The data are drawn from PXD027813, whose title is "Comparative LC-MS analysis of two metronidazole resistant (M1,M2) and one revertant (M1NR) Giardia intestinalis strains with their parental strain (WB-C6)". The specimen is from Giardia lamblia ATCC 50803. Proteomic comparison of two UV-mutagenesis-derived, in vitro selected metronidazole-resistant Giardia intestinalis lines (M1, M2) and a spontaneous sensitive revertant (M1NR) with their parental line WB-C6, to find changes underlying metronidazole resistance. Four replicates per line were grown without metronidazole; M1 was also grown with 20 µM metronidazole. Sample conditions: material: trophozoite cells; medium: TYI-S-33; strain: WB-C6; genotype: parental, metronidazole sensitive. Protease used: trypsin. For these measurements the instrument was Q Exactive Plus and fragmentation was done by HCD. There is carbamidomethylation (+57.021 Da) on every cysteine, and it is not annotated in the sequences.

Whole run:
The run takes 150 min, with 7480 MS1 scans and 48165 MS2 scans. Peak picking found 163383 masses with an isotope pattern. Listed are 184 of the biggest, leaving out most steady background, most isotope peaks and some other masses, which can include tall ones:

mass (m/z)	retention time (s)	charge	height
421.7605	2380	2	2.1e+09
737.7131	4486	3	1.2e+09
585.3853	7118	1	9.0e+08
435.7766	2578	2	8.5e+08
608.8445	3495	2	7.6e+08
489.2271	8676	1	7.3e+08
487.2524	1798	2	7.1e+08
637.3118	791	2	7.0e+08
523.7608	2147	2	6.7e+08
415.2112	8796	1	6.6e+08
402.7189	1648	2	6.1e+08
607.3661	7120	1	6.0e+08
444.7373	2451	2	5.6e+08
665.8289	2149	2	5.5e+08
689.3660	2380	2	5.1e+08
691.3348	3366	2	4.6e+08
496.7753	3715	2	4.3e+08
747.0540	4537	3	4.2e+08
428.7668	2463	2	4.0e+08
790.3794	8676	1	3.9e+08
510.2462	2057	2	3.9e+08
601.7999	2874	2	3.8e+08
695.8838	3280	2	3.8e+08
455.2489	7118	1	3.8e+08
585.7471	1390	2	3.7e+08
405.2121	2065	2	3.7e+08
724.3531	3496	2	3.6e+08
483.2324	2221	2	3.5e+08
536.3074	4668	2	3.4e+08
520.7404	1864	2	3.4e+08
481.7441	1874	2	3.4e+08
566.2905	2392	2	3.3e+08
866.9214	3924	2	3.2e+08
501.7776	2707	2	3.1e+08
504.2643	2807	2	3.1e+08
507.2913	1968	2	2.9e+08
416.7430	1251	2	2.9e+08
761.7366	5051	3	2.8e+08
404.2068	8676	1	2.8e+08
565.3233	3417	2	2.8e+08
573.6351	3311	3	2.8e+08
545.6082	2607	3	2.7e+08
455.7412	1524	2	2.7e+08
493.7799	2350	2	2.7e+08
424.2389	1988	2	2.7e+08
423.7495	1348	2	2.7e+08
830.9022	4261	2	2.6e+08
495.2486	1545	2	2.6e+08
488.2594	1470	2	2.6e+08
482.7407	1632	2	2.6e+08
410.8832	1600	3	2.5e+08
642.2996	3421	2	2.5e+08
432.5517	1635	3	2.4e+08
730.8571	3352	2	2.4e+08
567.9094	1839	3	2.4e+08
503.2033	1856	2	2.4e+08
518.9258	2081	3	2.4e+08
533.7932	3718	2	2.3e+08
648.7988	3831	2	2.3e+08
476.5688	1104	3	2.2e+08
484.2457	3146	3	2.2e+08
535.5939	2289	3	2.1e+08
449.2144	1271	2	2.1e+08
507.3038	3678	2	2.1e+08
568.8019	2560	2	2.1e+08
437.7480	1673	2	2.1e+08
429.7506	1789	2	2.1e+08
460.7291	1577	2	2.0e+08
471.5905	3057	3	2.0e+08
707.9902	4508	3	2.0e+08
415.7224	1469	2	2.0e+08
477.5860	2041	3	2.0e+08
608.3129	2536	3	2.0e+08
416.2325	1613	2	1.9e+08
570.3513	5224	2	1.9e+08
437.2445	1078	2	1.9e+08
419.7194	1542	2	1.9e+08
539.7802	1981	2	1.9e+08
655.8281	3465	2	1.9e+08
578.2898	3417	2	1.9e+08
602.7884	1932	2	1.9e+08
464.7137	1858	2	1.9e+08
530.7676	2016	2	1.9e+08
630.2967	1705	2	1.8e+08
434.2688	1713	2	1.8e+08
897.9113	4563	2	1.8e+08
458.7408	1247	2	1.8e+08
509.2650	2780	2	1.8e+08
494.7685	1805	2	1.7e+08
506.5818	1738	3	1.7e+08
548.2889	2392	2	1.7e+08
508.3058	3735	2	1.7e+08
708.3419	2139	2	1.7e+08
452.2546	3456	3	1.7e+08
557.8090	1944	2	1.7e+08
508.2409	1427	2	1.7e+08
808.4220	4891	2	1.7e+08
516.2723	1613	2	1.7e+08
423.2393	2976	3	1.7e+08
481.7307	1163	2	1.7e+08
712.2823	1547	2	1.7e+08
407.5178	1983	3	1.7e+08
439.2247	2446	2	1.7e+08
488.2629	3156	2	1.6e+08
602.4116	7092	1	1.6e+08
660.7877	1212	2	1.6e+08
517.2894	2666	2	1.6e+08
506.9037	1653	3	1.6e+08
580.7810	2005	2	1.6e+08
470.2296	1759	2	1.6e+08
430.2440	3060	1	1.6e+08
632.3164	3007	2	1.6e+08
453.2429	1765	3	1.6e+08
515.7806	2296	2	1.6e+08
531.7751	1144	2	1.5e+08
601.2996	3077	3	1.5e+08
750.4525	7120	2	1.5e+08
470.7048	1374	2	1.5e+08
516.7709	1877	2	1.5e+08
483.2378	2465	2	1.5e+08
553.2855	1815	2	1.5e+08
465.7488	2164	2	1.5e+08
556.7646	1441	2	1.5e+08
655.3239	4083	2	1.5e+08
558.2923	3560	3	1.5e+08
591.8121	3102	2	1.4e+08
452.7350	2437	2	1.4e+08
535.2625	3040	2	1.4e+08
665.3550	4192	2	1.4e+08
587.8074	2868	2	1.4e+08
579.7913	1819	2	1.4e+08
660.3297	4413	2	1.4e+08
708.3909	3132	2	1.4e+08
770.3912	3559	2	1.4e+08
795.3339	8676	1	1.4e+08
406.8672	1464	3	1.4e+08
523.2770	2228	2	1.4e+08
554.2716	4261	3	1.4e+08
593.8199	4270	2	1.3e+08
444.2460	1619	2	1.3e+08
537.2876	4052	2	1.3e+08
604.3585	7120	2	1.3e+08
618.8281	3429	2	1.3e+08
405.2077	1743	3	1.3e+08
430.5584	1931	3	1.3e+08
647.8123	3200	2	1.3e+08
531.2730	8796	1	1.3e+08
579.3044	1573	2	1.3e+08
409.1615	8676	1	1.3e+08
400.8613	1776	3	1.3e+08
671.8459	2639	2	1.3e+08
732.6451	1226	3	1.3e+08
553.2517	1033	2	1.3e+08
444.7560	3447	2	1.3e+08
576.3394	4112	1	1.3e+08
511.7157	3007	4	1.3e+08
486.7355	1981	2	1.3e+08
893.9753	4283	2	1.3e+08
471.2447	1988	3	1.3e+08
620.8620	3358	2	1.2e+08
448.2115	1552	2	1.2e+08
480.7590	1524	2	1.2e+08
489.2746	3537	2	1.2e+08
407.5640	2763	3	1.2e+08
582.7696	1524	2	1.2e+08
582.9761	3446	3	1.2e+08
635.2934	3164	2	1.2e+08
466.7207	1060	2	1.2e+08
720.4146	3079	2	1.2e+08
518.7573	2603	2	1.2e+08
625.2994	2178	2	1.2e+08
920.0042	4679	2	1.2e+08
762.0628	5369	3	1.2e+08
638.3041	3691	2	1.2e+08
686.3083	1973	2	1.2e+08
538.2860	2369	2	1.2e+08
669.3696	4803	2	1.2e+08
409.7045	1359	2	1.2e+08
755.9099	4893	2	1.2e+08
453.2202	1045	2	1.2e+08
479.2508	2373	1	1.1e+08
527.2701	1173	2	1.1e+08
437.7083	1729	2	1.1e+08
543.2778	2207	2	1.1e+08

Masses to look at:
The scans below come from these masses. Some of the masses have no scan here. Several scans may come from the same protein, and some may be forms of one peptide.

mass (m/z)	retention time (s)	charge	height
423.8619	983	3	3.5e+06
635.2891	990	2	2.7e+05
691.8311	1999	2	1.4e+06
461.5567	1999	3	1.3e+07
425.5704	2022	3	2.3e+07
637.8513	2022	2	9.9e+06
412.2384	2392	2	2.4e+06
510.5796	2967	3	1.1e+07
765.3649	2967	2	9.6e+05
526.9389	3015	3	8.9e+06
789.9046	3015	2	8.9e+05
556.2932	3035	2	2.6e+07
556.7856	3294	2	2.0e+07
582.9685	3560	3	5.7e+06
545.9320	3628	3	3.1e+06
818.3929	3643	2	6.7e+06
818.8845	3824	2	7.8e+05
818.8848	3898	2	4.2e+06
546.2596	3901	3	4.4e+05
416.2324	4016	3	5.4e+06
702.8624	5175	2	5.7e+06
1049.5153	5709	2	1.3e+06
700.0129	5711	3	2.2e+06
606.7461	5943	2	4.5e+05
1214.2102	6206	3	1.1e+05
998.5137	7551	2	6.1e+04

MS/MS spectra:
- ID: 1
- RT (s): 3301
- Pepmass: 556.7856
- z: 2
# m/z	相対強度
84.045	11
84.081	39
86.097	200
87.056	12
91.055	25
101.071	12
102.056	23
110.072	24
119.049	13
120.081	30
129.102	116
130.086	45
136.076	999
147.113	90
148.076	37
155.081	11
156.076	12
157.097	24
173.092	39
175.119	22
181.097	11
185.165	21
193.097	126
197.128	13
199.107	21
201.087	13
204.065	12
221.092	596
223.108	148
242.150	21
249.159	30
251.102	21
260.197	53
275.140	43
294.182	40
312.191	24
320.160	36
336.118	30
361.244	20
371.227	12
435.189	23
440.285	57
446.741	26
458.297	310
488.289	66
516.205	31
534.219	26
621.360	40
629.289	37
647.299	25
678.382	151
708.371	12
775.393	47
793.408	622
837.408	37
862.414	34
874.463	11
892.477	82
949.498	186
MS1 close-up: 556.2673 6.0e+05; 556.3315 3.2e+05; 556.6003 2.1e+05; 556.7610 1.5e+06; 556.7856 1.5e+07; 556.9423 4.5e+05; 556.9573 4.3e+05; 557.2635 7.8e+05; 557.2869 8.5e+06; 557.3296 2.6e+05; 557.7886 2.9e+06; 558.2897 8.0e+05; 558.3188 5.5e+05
Explained peaks: y1+ (147.11); y2+ (260.20); y3+ (361.24); y4+ (458.30); y5+ (621.36); y6+ (678.38); y7+ (793.41); y8+ (892.48); y8++ (446.74); y9+ (949.50); b2+ (221.09); b3+ (320.16); b4+ (435.19); y1-H2O+ (129.10); y1-NH3+ (130.09); y4-H2O+ (440.29); y7-H2O+ (775.39); y8-H2O+ (874.46); a2+ (193.10); int(GV) (157.10); int(PT-H2O) (181.10); int(PT) (199.11); int(PTI-H2O) (294.18); int(PTI) (312.19); int(N(deam)GY) (336.12); K-NH3 immonium (84.08); L/I immonium (86.10); Y immonium (136.08)
Match: YGVN(deam)GYPTIK (confident)

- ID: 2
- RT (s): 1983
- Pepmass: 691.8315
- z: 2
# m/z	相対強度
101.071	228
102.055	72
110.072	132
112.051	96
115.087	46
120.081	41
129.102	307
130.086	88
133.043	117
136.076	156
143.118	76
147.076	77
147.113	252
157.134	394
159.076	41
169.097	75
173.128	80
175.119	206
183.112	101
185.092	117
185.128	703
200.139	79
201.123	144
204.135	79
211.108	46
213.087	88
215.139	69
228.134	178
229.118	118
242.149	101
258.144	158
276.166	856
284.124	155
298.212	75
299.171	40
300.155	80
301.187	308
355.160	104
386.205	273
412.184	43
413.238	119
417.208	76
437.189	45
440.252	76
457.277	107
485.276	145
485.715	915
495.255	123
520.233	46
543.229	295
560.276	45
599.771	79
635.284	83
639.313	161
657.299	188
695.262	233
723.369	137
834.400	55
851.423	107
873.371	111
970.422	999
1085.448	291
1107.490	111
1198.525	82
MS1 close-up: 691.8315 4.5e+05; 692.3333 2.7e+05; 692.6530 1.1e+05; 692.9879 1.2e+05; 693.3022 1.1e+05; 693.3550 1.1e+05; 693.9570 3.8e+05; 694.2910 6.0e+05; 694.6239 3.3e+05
Explained peaks: y1+ (175.12); y2+ (276.17); y4+ (520.23); y5+ (657.30); y7+ (873.37); y7++ (437.19); y8+ (970.42); y8++ (485.72); y9+ (1085.45); y9++ (543.23); y10+ (1198.53); y10++ (599.77); y11++ (635.28); b2+ (185.13); b3+ (298.21); b4+ (413.24); b10+ (1107.49); a2+ (157.13); int(PS) (185.09); int(ID-CO) (201.12); int(DP) (213.09); int(ID) (229.12); int(AID) (300.16); int(PSEHED) (695.26); E immonium (102.06); H immonium (110.07)
Match: LAIDPSEHEDTR (confident)

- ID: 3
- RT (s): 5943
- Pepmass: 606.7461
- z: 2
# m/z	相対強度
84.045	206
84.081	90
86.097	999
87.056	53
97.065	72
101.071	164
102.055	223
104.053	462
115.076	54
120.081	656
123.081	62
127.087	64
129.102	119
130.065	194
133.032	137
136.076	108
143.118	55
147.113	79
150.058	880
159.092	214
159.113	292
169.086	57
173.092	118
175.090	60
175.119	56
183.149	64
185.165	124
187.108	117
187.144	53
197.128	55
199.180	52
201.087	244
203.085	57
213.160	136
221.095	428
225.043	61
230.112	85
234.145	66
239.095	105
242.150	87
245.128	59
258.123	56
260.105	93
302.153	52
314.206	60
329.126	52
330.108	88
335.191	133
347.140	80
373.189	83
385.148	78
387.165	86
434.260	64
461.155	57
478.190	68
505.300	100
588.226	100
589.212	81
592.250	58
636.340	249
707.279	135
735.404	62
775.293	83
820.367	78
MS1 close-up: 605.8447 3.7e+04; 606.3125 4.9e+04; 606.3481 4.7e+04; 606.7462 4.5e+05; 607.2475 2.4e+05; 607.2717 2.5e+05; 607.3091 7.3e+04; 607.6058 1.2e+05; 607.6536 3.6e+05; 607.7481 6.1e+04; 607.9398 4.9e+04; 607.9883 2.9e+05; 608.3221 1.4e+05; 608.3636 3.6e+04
Explained peaks: y1+ (150.06); y2+ (221.10); b3+ (347.14); y2-H2O+ (203.09); b3-H2O+ (329.13); b3-NH3+ (330.11); b4-NH3+ (461.16); b5-H2O+ (588.23); b5-NH3+ (589.21); b6-NH3+ (775.29); a1+ (101.07); int(WAE) (387.17); E-H2O immonium (84.05); E immonium (102.06); M immonium (104.05); W immonium (159.09)
Match: QSMMQWAEAM (tentative)

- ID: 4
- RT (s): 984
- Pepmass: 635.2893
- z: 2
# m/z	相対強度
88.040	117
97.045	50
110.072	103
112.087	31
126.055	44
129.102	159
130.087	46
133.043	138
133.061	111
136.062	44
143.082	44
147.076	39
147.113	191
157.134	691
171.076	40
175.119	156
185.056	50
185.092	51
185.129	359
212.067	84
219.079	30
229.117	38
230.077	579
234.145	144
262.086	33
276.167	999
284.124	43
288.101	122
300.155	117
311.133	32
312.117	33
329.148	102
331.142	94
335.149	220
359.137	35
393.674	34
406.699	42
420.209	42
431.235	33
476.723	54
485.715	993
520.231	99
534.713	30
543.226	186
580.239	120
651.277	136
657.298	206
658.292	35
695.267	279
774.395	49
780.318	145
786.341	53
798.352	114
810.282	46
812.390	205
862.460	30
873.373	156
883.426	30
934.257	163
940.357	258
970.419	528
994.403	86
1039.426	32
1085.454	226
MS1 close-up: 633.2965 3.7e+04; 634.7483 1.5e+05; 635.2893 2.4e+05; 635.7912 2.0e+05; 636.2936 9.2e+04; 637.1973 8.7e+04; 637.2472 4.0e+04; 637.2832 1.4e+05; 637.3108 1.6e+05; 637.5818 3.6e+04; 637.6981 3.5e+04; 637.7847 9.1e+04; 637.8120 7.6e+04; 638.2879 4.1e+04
Compared with scan 2, the neutral mass is about 113.08 Da lighter. The peaks in common include scan 2's y2+, y4+, y5+, y7+, y8+, y8++, y9+ and y9++. Shifted by that mass: scan 2's b3+ to 185.13 (b2+ here), b4+ to 300.16 (b3+ here), b10+ to 994.40 (b9+ here).
Explained peaks: y1+ (175.12); y2+ (276.17); y4+ (520.23); y5+ (657.30); y5++ (329.15); y6+ (786.34); y6++ (393.67); y7+ (873.37); y8+ (970.42); y8++ (485.72); y9+ (1085.45); y9++ (543.23); b2+ (185.13); b3+ (300.16); b9+ (994.40); y9-NH3++ (534.71); a2+ (157.13); int(PS) (185.09); int(ID) (229.12); int(PSEHE) (580.24); int(PSEHED) (695.27); D immonium (88.04); H immonium (110.07); R-NH3 immonium (112.09)
Match: AIDPSEHEDTR (confident)

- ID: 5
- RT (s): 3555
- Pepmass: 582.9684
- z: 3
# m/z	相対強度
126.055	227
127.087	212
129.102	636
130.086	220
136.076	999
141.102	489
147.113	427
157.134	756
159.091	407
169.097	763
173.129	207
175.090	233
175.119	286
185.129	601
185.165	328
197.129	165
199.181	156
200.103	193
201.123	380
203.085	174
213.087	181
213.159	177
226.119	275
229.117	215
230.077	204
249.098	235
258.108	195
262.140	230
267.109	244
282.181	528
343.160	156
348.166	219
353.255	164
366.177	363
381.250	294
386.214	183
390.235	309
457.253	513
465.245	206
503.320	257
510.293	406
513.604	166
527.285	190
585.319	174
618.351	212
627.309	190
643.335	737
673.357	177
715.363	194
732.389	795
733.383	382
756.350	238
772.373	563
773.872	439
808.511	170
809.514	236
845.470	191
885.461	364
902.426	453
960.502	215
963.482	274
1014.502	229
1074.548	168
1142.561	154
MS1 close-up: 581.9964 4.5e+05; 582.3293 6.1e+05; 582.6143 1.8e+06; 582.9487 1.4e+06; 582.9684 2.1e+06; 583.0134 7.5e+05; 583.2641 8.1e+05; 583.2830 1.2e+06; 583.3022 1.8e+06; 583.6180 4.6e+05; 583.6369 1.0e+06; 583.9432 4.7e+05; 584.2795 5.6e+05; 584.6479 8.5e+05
Explained peaks: y1+ (147.11); y2+ (262.14); y3+ (390.24); y4+ (503.32); y5+ (618.35); y6+ (732.39); y7+ (845.47); y8+ (960.50); y9+ (1074.55); b2+ (169.10); b3+ (282.18); b4+ (381.25); b5+ (510.29); b6+ (673.36); b8+ (902.43); y1-H2O+ (129.10); y1-NH3+ (130.09); y6-NH3+ (715.36); a2+ (141.10); a4+ (353.26); int(NDI) (343.16); Y immonium (136.08)
Match: PALVEYNDINDIKDK (confident)

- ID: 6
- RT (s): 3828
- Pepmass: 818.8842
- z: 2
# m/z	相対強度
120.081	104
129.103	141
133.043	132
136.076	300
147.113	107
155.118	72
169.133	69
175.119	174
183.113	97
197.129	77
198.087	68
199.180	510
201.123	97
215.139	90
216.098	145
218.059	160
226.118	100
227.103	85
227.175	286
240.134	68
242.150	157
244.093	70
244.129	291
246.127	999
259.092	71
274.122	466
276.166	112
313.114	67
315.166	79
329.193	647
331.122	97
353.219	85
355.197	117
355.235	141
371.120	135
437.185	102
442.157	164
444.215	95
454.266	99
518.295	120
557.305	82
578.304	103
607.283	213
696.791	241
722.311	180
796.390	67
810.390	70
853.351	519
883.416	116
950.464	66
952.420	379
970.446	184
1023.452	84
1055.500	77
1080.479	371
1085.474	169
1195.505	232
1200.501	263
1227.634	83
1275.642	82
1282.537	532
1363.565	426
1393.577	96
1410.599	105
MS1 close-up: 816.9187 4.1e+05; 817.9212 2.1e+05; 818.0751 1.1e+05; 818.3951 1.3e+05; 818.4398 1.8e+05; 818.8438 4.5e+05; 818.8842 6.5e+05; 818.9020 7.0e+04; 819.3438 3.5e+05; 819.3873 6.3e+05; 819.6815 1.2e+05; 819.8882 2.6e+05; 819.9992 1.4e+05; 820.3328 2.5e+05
Explained peaks: y1+ (175.12); y3+ (329.19); y4+ (444.22); y5+ (607.28); y6+ (722.31); y7+ (853.35); y8+ (952.42); y9+ (1023.45); y10+ (1080.48); y11+ (1195.51); y12+ (1282.54); y13+ (1410.60); b2+ (227.18); b3+ (355.24); y13-NH3+ (1393.58); y13-H2O++ (696.79); a2+ (199.18); int(QS-H2O) (198.09); int(QS) (216.10); int(LQ) (242.15); int(N(deam)GA) (244.09); int(QSN(deam)-H2O) (313.11); int(QSN(deam)) (331.12); Y immonium (136.08)
Match: LLQSN(deam)GAVMDYDGPR (confident)

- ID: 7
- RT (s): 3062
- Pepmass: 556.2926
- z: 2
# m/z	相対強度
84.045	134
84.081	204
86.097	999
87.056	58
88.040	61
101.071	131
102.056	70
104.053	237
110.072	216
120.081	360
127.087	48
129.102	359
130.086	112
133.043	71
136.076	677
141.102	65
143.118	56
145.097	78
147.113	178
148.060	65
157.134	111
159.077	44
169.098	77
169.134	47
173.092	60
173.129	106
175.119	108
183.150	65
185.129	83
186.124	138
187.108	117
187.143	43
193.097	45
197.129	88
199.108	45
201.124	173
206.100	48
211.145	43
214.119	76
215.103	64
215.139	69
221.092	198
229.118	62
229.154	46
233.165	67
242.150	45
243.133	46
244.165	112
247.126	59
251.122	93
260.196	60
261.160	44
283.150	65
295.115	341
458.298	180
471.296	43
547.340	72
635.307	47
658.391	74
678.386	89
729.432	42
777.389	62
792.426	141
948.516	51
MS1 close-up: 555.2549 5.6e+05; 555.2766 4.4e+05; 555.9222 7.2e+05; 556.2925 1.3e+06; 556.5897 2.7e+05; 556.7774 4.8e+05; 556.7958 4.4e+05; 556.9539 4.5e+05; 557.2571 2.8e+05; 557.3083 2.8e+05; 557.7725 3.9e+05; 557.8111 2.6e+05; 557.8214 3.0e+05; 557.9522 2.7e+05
Relative to scan 1, this peptide measures about 0.99 Da lighter. Shared peaks include that scan's b2+, y1+, y2+, y4+ and y6+. Shifted by that mass: that scan's y7+ to 792.43, y9+ to 948.52.
Explained peaks: y1+ (147.11); y2+ (260.20); y4+ (458.30); y6+ (678.39); y7+ (792.43); y9+ (948.52); b2+ (221.09); y1-H2O+ (129.10); y1-NH3+ (130.09); a2+ (193.10); K-NH3 immonium (84.08); L/I immonium (86.10); N immonium (87.06); Y immonium (136.08)
Match: YGVNGYPTIK (confident)

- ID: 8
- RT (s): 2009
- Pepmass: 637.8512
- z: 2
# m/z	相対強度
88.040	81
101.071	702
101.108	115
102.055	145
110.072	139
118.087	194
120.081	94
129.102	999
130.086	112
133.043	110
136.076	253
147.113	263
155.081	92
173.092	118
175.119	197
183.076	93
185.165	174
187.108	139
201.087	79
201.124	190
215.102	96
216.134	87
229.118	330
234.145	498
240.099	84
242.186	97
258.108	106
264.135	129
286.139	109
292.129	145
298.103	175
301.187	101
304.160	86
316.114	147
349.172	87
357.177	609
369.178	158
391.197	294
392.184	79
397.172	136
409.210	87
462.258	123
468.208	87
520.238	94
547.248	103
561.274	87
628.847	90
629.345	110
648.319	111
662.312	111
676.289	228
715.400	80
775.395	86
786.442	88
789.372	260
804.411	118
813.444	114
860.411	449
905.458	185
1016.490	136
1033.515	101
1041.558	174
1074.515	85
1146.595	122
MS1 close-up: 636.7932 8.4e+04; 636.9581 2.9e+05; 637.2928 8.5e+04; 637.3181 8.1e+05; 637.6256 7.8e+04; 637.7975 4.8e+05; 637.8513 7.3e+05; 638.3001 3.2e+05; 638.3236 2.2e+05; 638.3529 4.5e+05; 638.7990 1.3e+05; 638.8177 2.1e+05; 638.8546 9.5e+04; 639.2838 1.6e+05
Explained peaks: y1+ (147.11); y2+ (234.15); y3+ (349.17); y4+ (462.26); y6+ (648.32); y8+ (804.41); y9+ (905.46); y10+ (1033.52); y11+ (1146.60); b2+ (242.19); b8+ (813.44); b10+ (1041.56); y1-H2O+ (129.10); y1-NH3+ (130.09); y2-H2O+ (216.13); y10-NH3+ (1016.49); a1+ (101.11); p-H2O++ (628.85); int(VAD) (286.14); D immonium (88.04); Q immonium (101.07); p-H2O++ 13C (629.35)
Match: KLQTGVADLDSK (confident)

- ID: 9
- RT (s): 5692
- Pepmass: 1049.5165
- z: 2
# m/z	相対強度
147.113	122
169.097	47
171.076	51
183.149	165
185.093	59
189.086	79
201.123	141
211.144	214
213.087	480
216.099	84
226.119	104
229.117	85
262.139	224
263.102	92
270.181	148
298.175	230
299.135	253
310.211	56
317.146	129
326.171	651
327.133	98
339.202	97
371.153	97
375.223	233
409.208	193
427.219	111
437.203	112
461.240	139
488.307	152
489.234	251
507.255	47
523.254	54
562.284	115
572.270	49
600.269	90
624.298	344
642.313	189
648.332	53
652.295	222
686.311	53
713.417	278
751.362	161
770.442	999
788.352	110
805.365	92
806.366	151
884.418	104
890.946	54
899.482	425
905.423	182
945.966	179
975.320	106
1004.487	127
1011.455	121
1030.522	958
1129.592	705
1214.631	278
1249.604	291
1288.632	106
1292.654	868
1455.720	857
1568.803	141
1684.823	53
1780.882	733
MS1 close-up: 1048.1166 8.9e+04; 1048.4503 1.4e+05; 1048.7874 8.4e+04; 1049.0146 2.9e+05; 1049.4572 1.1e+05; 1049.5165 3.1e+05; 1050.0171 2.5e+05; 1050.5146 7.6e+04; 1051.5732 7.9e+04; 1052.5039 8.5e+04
Explained peaks: y1+ (147.11); y2+ (262.14); y3+ (375.22); y4+ (488.31); y6+ (713.42); y7+ (770.44); y8+ (899.48); y9+ (1030.52); y10+ (1129.59); y11+ (1292.65); y12+ (1455.72); y13+ (1568.80); y15+ (1780.88); y15++ (890.95); b2+ (189.09); b3+ (317.15); b6+ (642.31); b7+ (805.37); y9-NH3++ (507.26); y16-H2O++ (945.97); b2-H2O+ (171.08); b3-H2O+ (299.14); b6-H2O+ (624.30); b7-NH3+ (788.35); int(PD-CO) (185.09); int(DI-CO) (201.12); int(PD) (213.09); int(SQ) (216.10); int(QP) (226.12); int(DI) (229.12); int(PDI) (326.17); int(YY) (327.13); int(PQL) (339.20); int(PDIY) (489.23); int(PDIYY) (652.30); int(PDIYYV) (751.36); b7+ 13C (806.37)
Match: TSQPDIYYVMEGPQLLDK picked at isotope +1 (confident)

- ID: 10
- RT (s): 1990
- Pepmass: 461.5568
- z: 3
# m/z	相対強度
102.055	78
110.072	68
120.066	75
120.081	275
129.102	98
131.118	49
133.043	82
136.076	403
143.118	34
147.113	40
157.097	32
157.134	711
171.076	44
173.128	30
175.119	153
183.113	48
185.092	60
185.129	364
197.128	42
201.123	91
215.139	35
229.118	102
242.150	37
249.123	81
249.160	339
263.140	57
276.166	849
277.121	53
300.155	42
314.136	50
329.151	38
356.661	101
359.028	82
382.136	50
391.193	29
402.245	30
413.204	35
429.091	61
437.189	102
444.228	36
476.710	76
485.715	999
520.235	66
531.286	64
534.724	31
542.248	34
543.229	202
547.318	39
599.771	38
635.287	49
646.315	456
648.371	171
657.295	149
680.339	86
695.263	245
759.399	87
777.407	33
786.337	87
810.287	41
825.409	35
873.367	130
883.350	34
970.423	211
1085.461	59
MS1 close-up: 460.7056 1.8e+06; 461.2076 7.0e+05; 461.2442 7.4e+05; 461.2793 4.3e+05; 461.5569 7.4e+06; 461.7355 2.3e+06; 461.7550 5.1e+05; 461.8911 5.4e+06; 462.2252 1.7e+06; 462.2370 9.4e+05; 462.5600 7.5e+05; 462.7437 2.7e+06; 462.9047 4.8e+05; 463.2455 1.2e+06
The same neutral mass as scan 2, at another charge and at about the same time. Recurring here: scan 2's y5+, y7+, y7++, y8+, y8++, y9++, y10++ and y11++.
Explained peaks: y1+ (175.12); y2+ (276.17); y3+ (391.19); y4+ (520.24); y5+ (657.30); y5++ (329.15); y6+ (786.34); y7+ (873.37); y7++ (437.19); y8+ (970.42); y8++ (485.72); y9++ (543.23); y10++ (599.77); y11++ (635.29); b2+ (185.13); y8-H2O++ (476.71); a2+ (157.13); int(PS-CO) (157.10); int(PS) (185.09); int(ID-CO) (201.12); int(ID) (229.12); int(AID) (300.16); int(PSE) (314.14); int(HED) (382.14); int(IDPS) (413.20); int(PSEHED) (695.26); E immonium (102.06); H immonium (110.07)
Match: LAIDPSEHEDTR (confident)

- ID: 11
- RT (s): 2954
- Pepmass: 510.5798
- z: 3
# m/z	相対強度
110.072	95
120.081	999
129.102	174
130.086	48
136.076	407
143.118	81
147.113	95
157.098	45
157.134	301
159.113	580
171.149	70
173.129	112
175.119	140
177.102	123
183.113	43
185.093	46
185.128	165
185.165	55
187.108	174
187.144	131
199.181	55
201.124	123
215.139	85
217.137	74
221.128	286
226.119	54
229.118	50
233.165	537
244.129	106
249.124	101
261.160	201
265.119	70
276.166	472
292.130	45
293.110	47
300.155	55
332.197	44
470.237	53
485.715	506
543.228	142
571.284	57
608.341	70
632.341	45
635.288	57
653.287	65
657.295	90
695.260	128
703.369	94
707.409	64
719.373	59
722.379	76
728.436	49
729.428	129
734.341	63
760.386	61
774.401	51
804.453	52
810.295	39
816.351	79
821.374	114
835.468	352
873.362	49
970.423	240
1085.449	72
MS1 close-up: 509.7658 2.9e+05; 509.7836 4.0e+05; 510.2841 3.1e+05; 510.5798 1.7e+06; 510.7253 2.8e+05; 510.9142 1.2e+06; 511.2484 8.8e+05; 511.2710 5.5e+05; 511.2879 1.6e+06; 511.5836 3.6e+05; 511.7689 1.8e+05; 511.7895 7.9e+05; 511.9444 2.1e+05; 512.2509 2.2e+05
Relative to scan 10, the neutral mass is about 147.07 Da heavier. Recurring here: that scan's y1+, y2+, y5+, y7+, y8+, y8++, y9++ and y11++. Shifted by that mass: scan 10's b2+ to 332.20 (b3+ here).
Explained peaks: y1+ (175.12); y2+ (276.17); y5+ (657.30); y7+ (873.36); y8+ (970.42); y8++ (485.72); y9+ (1085.45); y9++ (543.23); y11++ (635.29); b2+ (261.16); b3+ (332.20); a2+ (233.17); int(AID) (300.16); int(PSEHED) (695.26); H immonium (110.07); F immonium (120.08)
Match: FLAIDPSEHEDTR (confident)

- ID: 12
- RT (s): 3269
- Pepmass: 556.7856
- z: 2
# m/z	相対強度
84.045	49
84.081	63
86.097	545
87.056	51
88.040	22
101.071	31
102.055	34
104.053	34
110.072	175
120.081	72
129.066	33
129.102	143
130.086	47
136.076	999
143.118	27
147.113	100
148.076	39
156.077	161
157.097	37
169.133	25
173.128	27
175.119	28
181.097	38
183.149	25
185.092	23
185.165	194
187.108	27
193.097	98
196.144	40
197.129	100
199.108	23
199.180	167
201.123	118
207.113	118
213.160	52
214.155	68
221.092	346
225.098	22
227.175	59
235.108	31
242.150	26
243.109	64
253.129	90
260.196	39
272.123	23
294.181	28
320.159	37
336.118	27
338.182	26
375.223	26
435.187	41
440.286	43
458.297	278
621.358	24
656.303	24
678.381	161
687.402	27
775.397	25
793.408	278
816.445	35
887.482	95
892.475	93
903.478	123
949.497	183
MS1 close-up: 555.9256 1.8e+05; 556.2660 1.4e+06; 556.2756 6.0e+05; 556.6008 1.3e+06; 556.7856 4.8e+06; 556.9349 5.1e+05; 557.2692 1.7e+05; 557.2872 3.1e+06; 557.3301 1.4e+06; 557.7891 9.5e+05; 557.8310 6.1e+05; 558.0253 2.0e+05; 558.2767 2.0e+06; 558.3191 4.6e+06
The same precursor as scan 1. The peaks in common include scan 1's y1+, y2+, y4+, y5+, y6+, y7+, y8+ and y9+.
Explained peaks: y1+ (147.11); y2+ (260.20); y4+ (458.30); y5+ (621.36); y6+ (678.38); y7+ (793.41); y8+ (892.48); y9+ (949.50); b2+ (221.09); b3+ (320.16); b4+ (435.19); y1-H2O+ (129.10); y1-NH3+ (130.09); y4-H2O+ (440.29); y7-H2O+ (775.40); a2+ (193.10); int(GV) (157.10); int(PT-H2O) (181.10); int(PT) (199.11); int(GVN(deam)) (272.12); int(N(deam)GY) (336.12); K-NH3 immonium (84.08); L/I immonium (86.10); Y immonium (136.08)
Match: YGVN(deam)GYPTIK (confident)

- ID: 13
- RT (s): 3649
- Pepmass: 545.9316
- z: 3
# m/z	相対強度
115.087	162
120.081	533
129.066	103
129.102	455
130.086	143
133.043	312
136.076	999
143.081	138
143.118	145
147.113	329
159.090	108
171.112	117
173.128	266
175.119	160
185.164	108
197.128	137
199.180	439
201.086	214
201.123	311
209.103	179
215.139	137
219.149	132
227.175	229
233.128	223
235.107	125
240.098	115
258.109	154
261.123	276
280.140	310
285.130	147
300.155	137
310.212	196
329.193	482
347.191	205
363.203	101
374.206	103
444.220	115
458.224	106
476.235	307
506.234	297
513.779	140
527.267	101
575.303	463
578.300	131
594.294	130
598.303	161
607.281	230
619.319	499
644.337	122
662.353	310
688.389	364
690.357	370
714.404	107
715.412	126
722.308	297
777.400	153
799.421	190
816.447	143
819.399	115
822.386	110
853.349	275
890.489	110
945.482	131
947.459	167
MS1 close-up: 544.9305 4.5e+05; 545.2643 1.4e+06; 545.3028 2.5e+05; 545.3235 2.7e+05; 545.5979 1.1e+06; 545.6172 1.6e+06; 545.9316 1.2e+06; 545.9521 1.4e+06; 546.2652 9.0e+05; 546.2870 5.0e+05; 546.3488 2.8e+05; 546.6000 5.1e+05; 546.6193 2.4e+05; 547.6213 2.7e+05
Relative to scan 6, this peptide measures about 0.98 Da lighter. Recurring here: scan 6's b2+, y1+, y3+, y4+, y5+, y6+ and y7+.
Explained peaks: y1+ (175.12); y3+ (329.19); y4+ (444.22); y5+ (607.28); y6+ (722.31); y7+ (853.35); b2+ (227.18); a2+ (199.18); Y immonium (136.08)
Match: LLQSNGAVMDYDGPR (confident)
Likely interfering peptide: AHAPELAEQLVEAEK (3+, m/z 545.62): y1+ (147.11); b2+ (209.10); b3+ (280.14); y3+ (347.19); y4+ (476.24); b5+ (506.23); y5+ (575.30); b6+ (619.32); y6+ (688.39); b7+ (690.36); y7+ (816.45); b8+ (819.40); y8+ (945.48); b9+ (947.46)

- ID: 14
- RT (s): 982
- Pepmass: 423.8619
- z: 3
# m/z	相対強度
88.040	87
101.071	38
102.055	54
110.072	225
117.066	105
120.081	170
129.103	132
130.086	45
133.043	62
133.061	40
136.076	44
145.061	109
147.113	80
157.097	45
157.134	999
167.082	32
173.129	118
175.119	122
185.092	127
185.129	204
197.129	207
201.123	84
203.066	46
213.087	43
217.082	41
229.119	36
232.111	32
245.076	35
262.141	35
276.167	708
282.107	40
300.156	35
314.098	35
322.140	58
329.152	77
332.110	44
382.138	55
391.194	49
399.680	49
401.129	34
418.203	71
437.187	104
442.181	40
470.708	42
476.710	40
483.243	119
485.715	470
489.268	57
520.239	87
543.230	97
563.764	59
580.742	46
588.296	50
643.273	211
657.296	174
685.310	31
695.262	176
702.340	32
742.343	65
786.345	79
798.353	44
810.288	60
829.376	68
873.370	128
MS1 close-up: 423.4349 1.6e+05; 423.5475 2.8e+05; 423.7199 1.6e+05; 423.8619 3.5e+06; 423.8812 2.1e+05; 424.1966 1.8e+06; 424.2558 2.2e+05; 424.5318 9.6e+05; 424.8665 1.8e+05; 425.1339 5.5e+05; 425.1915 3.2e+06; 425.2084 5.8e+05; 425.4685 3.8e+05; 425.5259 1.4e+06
Same neutral mass as scan 4, in a different charge state and at about the same time. The peaks in common include scan 4's y2+, y4+, y5+, y5++, y6+, y7+, y8++ and y9++.
Explained peaks: y1+ (175.12); y2+ (276.17); y3+ (391.19); y4+ (520.24); y5+ (657.30); y5++ (329.15); y6+ (786.35); y7+ (873.37); y7++ (437.19); y8++ (485.72); y9++ (543.23); b2+ (185.13); b3+ (300.16); y8-H2O++ (476.71); a2+ (157.13); int(PS-CO) (157.10); int(PS-H2O) (167.08); int(PS) (185.09); int(ID-CO) (201.12); int(DP) (213.09); int(SE) (217.08); int(ID) (229.12); int(ED) (245.08); int(HED) (382.14); int(PSEHED) (695.26); D immonium (88.04); E immonium (102.06); H immonium (110.07)
Match: AIDPSEHEDTR (confident)

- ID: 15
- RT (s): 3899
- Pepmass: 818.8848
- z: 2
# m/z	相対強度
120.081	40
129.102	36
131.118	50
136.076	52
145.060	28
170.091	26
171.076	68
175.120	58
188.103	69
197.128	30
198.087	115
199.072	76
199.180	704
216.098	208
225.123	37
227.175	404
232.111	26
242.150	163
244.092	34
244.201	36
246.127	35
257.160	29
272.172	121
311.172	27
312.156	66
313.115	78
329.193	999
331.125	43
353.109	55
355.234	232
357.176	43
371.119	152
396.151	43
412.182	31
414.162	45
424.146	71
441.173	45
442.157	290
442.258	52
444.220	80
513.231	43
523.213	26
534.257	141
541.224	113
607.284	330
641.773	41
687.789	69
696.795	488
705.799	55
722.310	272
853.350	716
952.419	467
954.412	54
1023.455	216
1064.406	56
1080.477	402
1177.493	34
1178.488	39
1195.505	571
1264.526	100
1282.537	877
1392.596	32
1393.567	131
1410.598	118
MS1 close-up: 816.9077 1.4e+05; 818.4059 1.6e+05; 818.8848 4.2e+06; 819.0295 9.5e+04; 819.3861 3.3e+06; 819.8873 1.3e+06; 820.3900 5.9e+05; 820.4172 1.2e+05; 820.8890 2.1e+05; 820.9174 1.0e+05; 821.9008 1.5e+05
Same precursor as scan 6. The peaks in common include scan 6's y6+, y7+, y8+, y9+, y10+, y11+, y12+ and y13+.
Explained peaks: y1+ (175.12); y2+ (272.17); y3+ (329.19); y4+ (444.22); y5+ (607.28); y6+ (722.31); y7+ (853.35); y8+ (952.42); y9+ (1023.46); y10+ (1080.48); y11+ (1195.51); y12+ (1282.54); y12++ (641.77); y13+ (1410.60); y13++ (705.80); b2+ (227.18); b3+ (355.23); y11-H2O+ (1177.49); y11-NH3+ (1178.49); y12-H2O+ (1264.53); y13-H2O+ (1392.60); y13-NH3+ (1393.57); y13-H2O++ (696.80); a2+ (199.18); int(QS-CO) (188.10); int(QS-H2O) (198.09); int(QS) (216.10); int(LQ) (242.15); int(N(deam)GA) (244.09); int(QSN(deam)-H2O) (313.12); int(QSN(deam)) (331.13); Y immonium (136.08)
Match: LLQSN(deam)GAVMDYDGPR (confident)

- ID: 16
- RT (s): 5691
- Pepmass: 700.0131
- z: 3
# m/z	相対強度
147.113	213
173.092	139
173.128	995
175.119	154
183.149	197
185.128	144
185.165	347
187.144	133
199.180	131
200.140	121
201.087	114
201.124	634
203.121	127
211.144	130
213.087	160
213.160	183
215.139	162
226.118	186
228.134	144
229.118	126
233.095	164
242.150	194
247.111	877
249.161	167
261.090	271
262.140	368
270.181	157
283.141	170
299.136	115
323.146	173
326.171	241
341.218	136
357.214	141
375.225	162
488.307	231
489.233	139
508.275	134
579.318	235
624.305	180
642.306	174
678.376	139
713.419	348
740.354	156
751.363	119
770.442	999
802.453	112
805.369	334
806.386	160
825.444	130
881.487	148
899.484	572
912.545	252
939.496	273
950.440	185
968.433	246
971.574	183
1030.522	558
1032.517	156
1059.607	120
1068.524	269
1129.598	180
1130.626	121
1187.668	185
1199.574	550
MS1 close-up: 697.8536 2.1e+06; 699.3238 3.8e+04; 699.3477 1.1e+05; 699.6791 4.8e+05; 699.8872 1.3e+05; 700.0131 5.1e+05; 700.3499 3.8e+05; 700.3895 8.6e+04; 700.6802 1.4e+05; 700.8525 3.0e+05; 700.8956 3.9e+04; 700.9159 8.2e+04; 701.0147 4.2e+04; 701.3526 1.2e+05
Explained peaks: y1+ (147.11); y2+ (262.14); y3+ (375.23); y4+ (488.31); y6+ (713.42); y6++ (357.21); y7+ (770.44); y8+ (899.48); y9+ (1030.52); y10+ (1129.60); b6+ (642.31); b7+ (805.37); b8+ (968.43); b3-H2O+ (299.14); b6-H2O+ (624.31); int(GPQ) (283.14); int(PDI) (326.17); int(PDIY) (489.23); int(PDIYYV) (751.36)
Match: TSQPDIYYVMEGPQLLDK picked at isotope +1 (confident)

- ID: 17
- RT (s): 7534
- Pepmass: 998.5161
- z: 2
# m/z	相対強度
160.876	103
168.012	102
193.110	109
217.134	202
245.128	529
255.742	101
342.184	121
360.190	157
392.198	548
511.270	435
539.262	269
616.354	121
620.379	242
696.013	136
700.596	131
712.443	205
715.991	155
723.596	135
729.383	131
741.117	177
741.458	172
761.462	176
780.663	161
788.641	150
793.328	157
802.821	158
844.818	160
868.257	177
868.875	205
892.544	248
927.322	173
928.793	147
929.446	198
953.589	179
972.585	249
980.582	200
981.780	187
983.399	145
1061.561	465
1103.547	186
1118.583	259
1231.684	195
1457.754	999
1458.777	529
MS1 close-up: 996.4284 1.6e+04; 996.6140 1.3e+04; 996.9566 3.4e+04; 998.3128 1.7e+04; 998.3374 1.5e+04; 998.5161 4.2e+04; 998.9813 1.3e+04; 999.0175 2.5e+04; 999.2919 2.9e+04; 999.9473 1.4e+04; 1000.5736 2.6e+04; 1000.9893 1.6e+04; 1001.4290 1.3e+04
Explained peaks: y9+ (1061.56); y10+ (1118.58); y11+ (1231.68); y13+ (1457.75); y13++ (729.38); b2+ (245.13); b3+ (392.20); b4+ (539.26); a2+ (217.13); a4+ (511.27)
Match: FPFFPELGPSNFQDLLK (fairly confident)

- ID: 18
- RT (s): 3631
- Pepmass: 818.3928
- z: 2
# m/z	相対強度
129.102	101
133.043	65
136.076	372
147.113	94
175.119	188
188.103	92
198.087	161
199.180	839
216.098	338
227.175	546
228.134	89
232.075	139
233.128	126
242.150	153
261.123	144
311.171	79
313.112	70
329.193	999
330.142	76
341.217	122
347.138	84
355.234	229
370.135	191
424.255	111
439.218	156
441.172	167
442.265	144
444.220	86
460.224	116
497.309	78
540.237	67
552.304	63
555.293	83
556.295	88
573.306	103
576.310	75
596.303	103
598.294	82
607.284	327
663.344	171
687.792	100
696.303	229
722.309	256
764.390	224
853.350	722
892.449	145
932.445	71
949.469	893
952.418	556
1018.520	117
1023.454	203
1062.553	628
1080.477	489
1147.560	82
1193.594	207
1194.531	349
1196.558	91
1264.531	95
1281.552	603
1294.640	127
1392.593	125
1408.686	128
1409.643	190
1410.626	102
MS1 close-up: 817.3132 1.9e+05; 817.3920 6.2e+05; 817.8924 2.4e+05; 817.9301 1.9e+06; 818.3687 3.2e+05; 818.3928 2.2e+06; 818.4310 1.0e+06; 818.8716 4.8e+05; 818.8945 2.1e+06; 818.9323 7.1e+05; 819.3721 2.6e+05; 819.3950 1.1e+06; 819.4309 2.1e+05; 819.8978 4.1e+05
The same neutral mass as scan 13, in a different charge state and at about the same time. Recurring here: that scan's b2+, y1+, y3+, y4+, y5+, y6+ and y7+.
Explained peaks: y1+ (175.12); y3+ (329.19); y4+ (444.22); y5+ (607.28); y6+ (722.31); y7+ (853.35); y8+ (952.42); y9+ (1023.45); y10+ (1080.48); y12+ (1281.55); b2+ (227.18); b3+ (355.23); b4+ (442.27); y12-NH3+ (1264.53); y13-NH3+ (1392.59); y13-H2O++ (696.30); b4-H2O+ (424.26); b6-NH3+ (596.30); a2+ (199.18); int(QS-CO) (188.10); int(QS-H2O) (198.09); int(QS) (216.10); int(GAV) (228.13); int(LQ) (242.15); int(QSN) (330.14); Y immonium (136.08)
Match: LLQSNGAVMDYDGPR (confident)

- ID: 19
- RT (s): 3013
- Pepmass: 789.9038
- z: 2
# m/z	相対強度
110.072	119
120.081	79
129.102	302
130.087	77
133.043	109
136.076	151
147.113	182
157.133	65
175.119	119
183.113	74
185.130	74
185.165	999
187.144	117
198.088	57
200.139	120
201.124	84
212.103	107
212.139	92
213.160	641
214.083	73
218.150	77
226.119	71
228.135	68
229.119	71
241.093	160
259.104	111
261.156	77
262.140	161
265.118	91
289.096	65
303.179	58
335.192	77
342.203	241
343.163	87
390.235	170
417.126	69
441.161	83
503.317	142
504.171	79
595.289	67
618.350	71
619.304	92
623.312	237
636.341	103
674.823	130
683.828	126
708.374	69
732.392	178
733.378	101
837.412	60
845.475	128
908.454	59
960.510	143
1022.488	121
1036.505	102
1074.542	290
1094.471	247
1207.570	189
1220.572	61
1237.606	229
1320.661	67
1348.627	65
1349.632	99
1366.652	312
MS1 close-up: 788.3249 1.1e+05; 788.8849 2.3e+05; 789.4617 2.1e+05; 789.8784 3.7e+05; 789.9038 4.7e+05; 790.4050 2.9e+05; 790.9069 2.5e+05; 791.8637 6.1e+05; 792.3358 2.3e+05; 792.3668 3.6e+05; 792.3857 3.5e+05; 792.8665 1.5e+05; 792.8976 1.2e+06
Relative to scan 5, this peptide measures about 168.09 Da lighter. Recurring here: that scan's y1+, y2+, y3+, y4+, y5+, y6+, y7+ and y9+. Moved by the same mass: that scan's b4+ to 213.16 (b2+ here), b5+ to 342.20 (b3+ here).
Explained peaks: y1+ (147.11); y2+ (262.14); y3+ (390.24); y4+ (503.32); y5+ (618.35); y6+ (732.39); y7+ (845.48); y9+ (1074.54); y10+ (1237.61); y11+ (1366.65); y11++ (683.83); b2+ (213.16); b3+ (342.20); b5+ (619.30); y1-H2O+ (129.10); y1-NH3+ (130.09); y10-NH3+ (1220.57); y11-H2O+ (1348.63); y11-NH3+ (1349.63); y11-H2O++ (674.82); a2+ (185.17); int(IN-CO) (200.14); int(VE-CO) (201.12); int(IN) (228.14); int(VE) (229.12); int(NDI) (343.16); Y immonium (136.08)
Match: LVEYNDINDIKDK (confident)

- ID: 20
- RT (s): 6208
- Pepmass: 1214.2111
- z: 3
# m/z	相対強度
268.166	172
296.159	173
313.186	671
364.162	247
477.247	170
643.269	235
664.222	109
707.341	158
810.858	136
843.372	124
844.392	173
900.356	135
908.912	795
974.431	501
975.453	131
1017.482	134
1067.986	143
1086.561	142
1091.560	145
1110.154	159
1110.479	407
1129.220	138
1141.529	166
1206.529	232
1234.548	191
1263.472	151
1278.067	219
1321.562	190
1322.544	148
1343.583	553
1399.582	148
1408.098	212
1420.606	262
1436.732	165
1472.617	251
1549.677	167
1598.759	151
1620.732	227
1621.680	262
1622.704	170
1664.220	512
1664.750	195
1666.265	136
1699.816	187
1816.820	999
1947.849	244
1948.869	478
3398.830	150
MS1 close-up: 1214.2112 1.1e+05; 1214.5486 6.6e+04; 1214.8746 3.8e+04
Explained peaks: y3+ (364.16); y4+ (477.25); y6+ (707.34); y7+ (844.39); y10+ (1206.53); y11+ (1321.56); y12+ (1420.61); y13+ (1549.68); y14++ (810.86); y16+ (1816.82); y16++ (908.91); y17+ (1947.85); y17++ (974.43); y29++ (1664.22); b3+ (313.19); b3-NH3+ (296.16); int(PVA) (268.17); int(PTWEE) (643.27)
Match: QLAPTWEEMSGEFSVMPVAEVDCTTHTEICGK picked at isotope +1 (fairly confident)

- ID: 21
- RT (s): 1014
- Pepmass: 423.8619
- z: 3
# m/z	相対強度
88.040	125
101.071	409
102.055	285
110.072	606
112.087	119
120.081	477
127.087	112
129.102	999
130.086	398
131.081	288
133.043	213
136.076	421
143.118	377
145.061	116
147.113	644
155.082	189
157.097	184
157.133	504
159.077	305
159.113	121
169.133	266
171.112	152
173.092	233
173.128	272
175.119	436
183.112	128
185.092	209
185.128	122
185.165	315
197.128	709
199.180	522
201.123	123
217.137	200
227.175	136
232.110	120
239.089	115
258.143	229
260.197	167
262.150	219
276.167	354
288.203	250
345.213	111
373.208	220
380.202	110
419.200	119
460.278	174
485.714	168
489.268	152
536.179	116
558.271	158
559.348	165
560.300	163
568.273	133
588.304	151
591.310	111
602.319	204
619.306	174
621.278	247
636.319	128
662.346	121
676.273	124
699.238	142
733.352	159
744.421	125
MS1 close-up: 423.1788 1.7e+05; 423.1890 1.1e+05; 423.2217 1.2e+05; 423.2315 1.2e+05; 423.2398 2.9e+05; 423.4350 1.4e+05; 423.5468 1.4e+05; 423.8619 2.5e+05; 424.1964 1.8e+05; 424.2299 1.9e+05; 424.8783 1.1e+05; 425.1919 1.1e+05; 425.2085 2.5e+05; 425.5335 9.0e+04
Explained peaks: y1+ (175.12); y2+ (276.17); y8++ (485.71); b2+ (185.13); a2+ (157.13); D immonium (88.04); E immonium (102.06); H immonium (110.07); R-NH3 immonium (112.09)
Match: AIDPSEHEDTR (tentative)

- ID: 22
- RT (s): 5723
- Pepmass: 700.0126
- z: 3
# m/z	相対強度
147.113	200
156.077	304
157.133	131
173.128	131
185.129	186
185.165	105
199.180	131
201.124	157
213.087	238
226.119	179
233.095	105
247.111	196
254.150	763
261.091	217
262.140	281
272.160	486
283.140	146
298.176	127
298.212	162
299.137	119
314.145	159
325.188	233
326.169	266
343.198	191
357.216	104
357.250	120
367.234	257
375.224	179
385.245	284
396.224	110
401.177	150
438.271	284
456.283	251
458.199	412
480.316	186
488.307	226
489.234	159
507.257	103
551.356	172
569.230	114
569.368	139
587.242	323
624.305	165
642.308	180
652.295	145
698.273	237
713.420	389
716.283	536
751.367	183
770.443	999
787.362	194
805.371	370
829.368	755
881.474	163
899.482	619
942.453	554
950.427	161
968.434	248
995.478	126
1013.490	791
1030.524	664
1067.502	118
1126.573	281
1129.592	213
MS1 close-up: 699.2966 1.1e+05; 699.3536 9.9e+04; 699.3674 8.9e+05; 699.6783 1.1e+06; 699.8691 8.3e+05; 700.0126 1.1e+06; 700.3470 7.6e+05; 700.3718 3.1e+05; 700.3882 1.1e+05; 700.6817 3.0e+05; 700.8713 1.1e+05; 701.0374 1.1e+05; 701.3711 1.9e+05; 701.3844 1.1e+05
Explained peaks: y1+ (147.11); y2+ (262.14); y3+ (375.22); y4+ (488.31); y6+ (713.42); y6++ (357.22); y7+ (770.44); y8+ (899.48); y9+ (1030.52); y10+ (1129.59); b6+ (642.31); b7+ (805.37); b8+ (968.43); b9+ (1067.50); y8-H2O+ (881.47); y9-NH3+ (1013.49); y9-NH3++ (507.26); b3-H2O+ (299.14); b6-H2O+ (624.31); b7-H2O+ (787.36); b8-H2O+ (950.43); int(GPQ) (283.14); int(PDI) (326.17); int(GPQL) (396.22); int(PDIY) (489.23); int(PDIYY) (652.30); int(PDIYYV) (751.37)
Match: TSQPDIYYVMEGPQLLDK picked at isotope +1 (confident)

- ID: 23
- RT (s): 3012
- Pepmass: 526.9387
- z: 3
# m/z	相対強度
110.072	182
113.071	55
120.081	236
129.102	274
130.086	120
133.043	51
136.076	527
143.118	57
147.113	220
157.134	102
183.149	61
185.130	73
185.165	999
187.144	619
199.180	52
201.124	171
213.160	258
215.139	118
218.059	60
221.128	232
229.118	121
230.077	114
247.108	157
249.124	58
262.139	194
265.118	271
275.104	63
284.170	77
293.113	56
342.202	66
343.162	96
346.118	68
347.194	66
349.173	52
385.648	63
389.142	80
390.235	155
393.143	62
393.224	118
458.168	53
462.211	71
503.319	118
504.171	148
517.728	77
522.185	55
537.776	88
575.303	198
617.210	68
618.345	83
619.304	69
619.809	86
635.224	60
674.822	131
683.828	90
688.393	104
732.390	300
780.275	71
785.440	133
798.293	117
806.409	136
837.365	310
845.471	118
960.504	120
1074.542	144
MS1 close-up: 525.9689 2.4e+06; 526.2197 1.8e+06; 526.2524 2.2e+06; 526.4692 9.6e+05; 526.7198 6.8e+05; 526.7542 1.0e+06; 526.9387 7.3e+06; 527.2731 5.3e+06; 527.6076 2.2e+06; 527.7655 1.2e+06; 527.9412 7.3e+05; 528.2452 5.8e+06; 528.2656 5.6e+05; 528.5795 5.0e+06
The same neutral mass as scan 19, in a different charge state and at about the same time. The peaks in common include scan 19's y2+, y3+, y4+, y5+, y6+, y7+, y9+ and y11++.
Explained peaks: y1+ (147.11); y2+ (262.14); y3+ (390.24); y4+ (503.32); y5+ (618.35); y6+ (732.39); y7+ (845.47); y8+ (960.50); y9+ (1074.54); y9++ (537.78); y11++ (683.83); b2+ (213.16); b3+ (342.20); b5+ (619.30); y1-H2O+ (129.10); y1-NH3+ (130.09); y11-H2O++ (674.82); a2+ (185.17); int(VE-CO) (201.12); int(VE) (229.12); int(ND) (230.08); int(EY-CO) (265.12); int(EY-H2O) (275.10); int(EY) (293.11); int(NDI) (343.16); int(YND) (393.14); int(EYND) (522.19); Y immonium (136.08)
Match: LVEYNDINDIKDK (confident)

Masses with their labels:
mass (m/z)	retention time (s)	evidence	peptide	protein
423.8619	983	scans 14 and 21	AIDPSEHEDTR	protein disulfide-isomerase (E2RTZ3)
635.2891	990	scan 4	AIDPSEHEDTR	protein disulfide-isomerase (E2RTZ3)
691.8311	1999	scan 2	LAIDPSEHEDTR	protein disulfide-isomerase (E2RTZ3)
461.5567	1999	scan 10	LAIDPSEHEDTR	protein disulfide-isomerase (E2RTZ3)
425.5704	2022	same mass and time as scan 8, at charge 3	KLQTGVADLDSK	protein disulfide-isomerase (E2RTZ3)
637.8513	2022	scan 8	KLQTGVADLDSK	protein disulfide-isomerase (E2RTZ3)
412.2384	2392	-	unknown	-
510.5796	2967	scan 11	FLAIDPSEHEDTR	protein disulfide-isomerase (E2RTZ3)
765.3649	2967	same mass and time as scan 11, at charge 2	FLAIDPSEHEDTR	protein disulfide-isomerase (E2RTZ3)
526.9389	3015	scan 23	LVEYNDINDIKDK	protein disulfide-isomerase (E2RTZ3)
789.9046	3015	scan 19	LVEYNDINDIKDK	protein disulfide-isomerase (E2RTZ3)
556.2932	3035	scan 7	YGVNGYPTIK	protein disulfide-isomerase (E2RTZ3)
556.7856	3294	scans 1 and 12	YGVN(deam)GYPTIK	protein disulfide-isomerase (E2RTZ3)
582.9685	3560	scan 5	PALVEYNDINDIKDK	protein disulfide-isomerase (E2RTZ3)
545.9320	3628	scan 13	LLQSNGAVMDYDGPR	protein disulfide-isomerase (E2RTZ3)
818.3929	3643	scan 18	LLQSNGAVMDYDGPR	protein disulfide-isomerase (E2RTZ3)
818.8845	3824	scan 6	LLQSN(deam)GAVMDYDGPR	protein disulfide-isomerase (E2RTZ3)
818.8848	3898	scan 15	LLQSN(deam)GAVMDYDGPR	protein disulfide-isomerase (E2RTZ3)
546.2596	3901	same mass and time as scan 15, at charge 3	LLQSN(deam)GAVMDYDGPR	protein disulfide-isomerase (E2RTZ3)
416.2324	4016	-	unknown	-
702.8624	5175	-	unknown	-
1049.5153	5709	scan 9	TSQPDIYYVMEGPQLLDK picked at isotope +1	protein disulfide-isomerase (E2RTZ3)
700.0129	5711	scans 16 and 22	TSQPDIYYVMEGPQLLDK picked at isotope +1	protein disulfide-isomerase (E2RTZ3)
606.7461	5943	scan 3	QSMMQWAEAM (uncertain)	protein disulfide-isomerase (E2RTZ3), if the peptide is right
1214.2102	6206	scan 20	QLAPTWEEMSGEFSVMPVAEVDCTTHTEICGK picked at isotope +1	protein disulfide-isomerase (E2RTZ3)
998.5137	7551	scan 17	FPFFPELGPSNFQDLLK	protein disulfide-isomerase (E2RTZ3)

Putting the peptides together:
- Scans 1, 2, 4, 5, 6, 7, 8, 9, 10, 11, 12, 13, 14, 15, 16, 17, 18, 19, 20, 22 and 23: 11 peptides of protein disulfide-isomerase (GL50803_009413, E2RTZ3). These scans cover residues 51-107, 122-136, 140-157, 210-226, 234-246 and 255-266 of its 449 residues. Scans 3 and 21 may belong here too.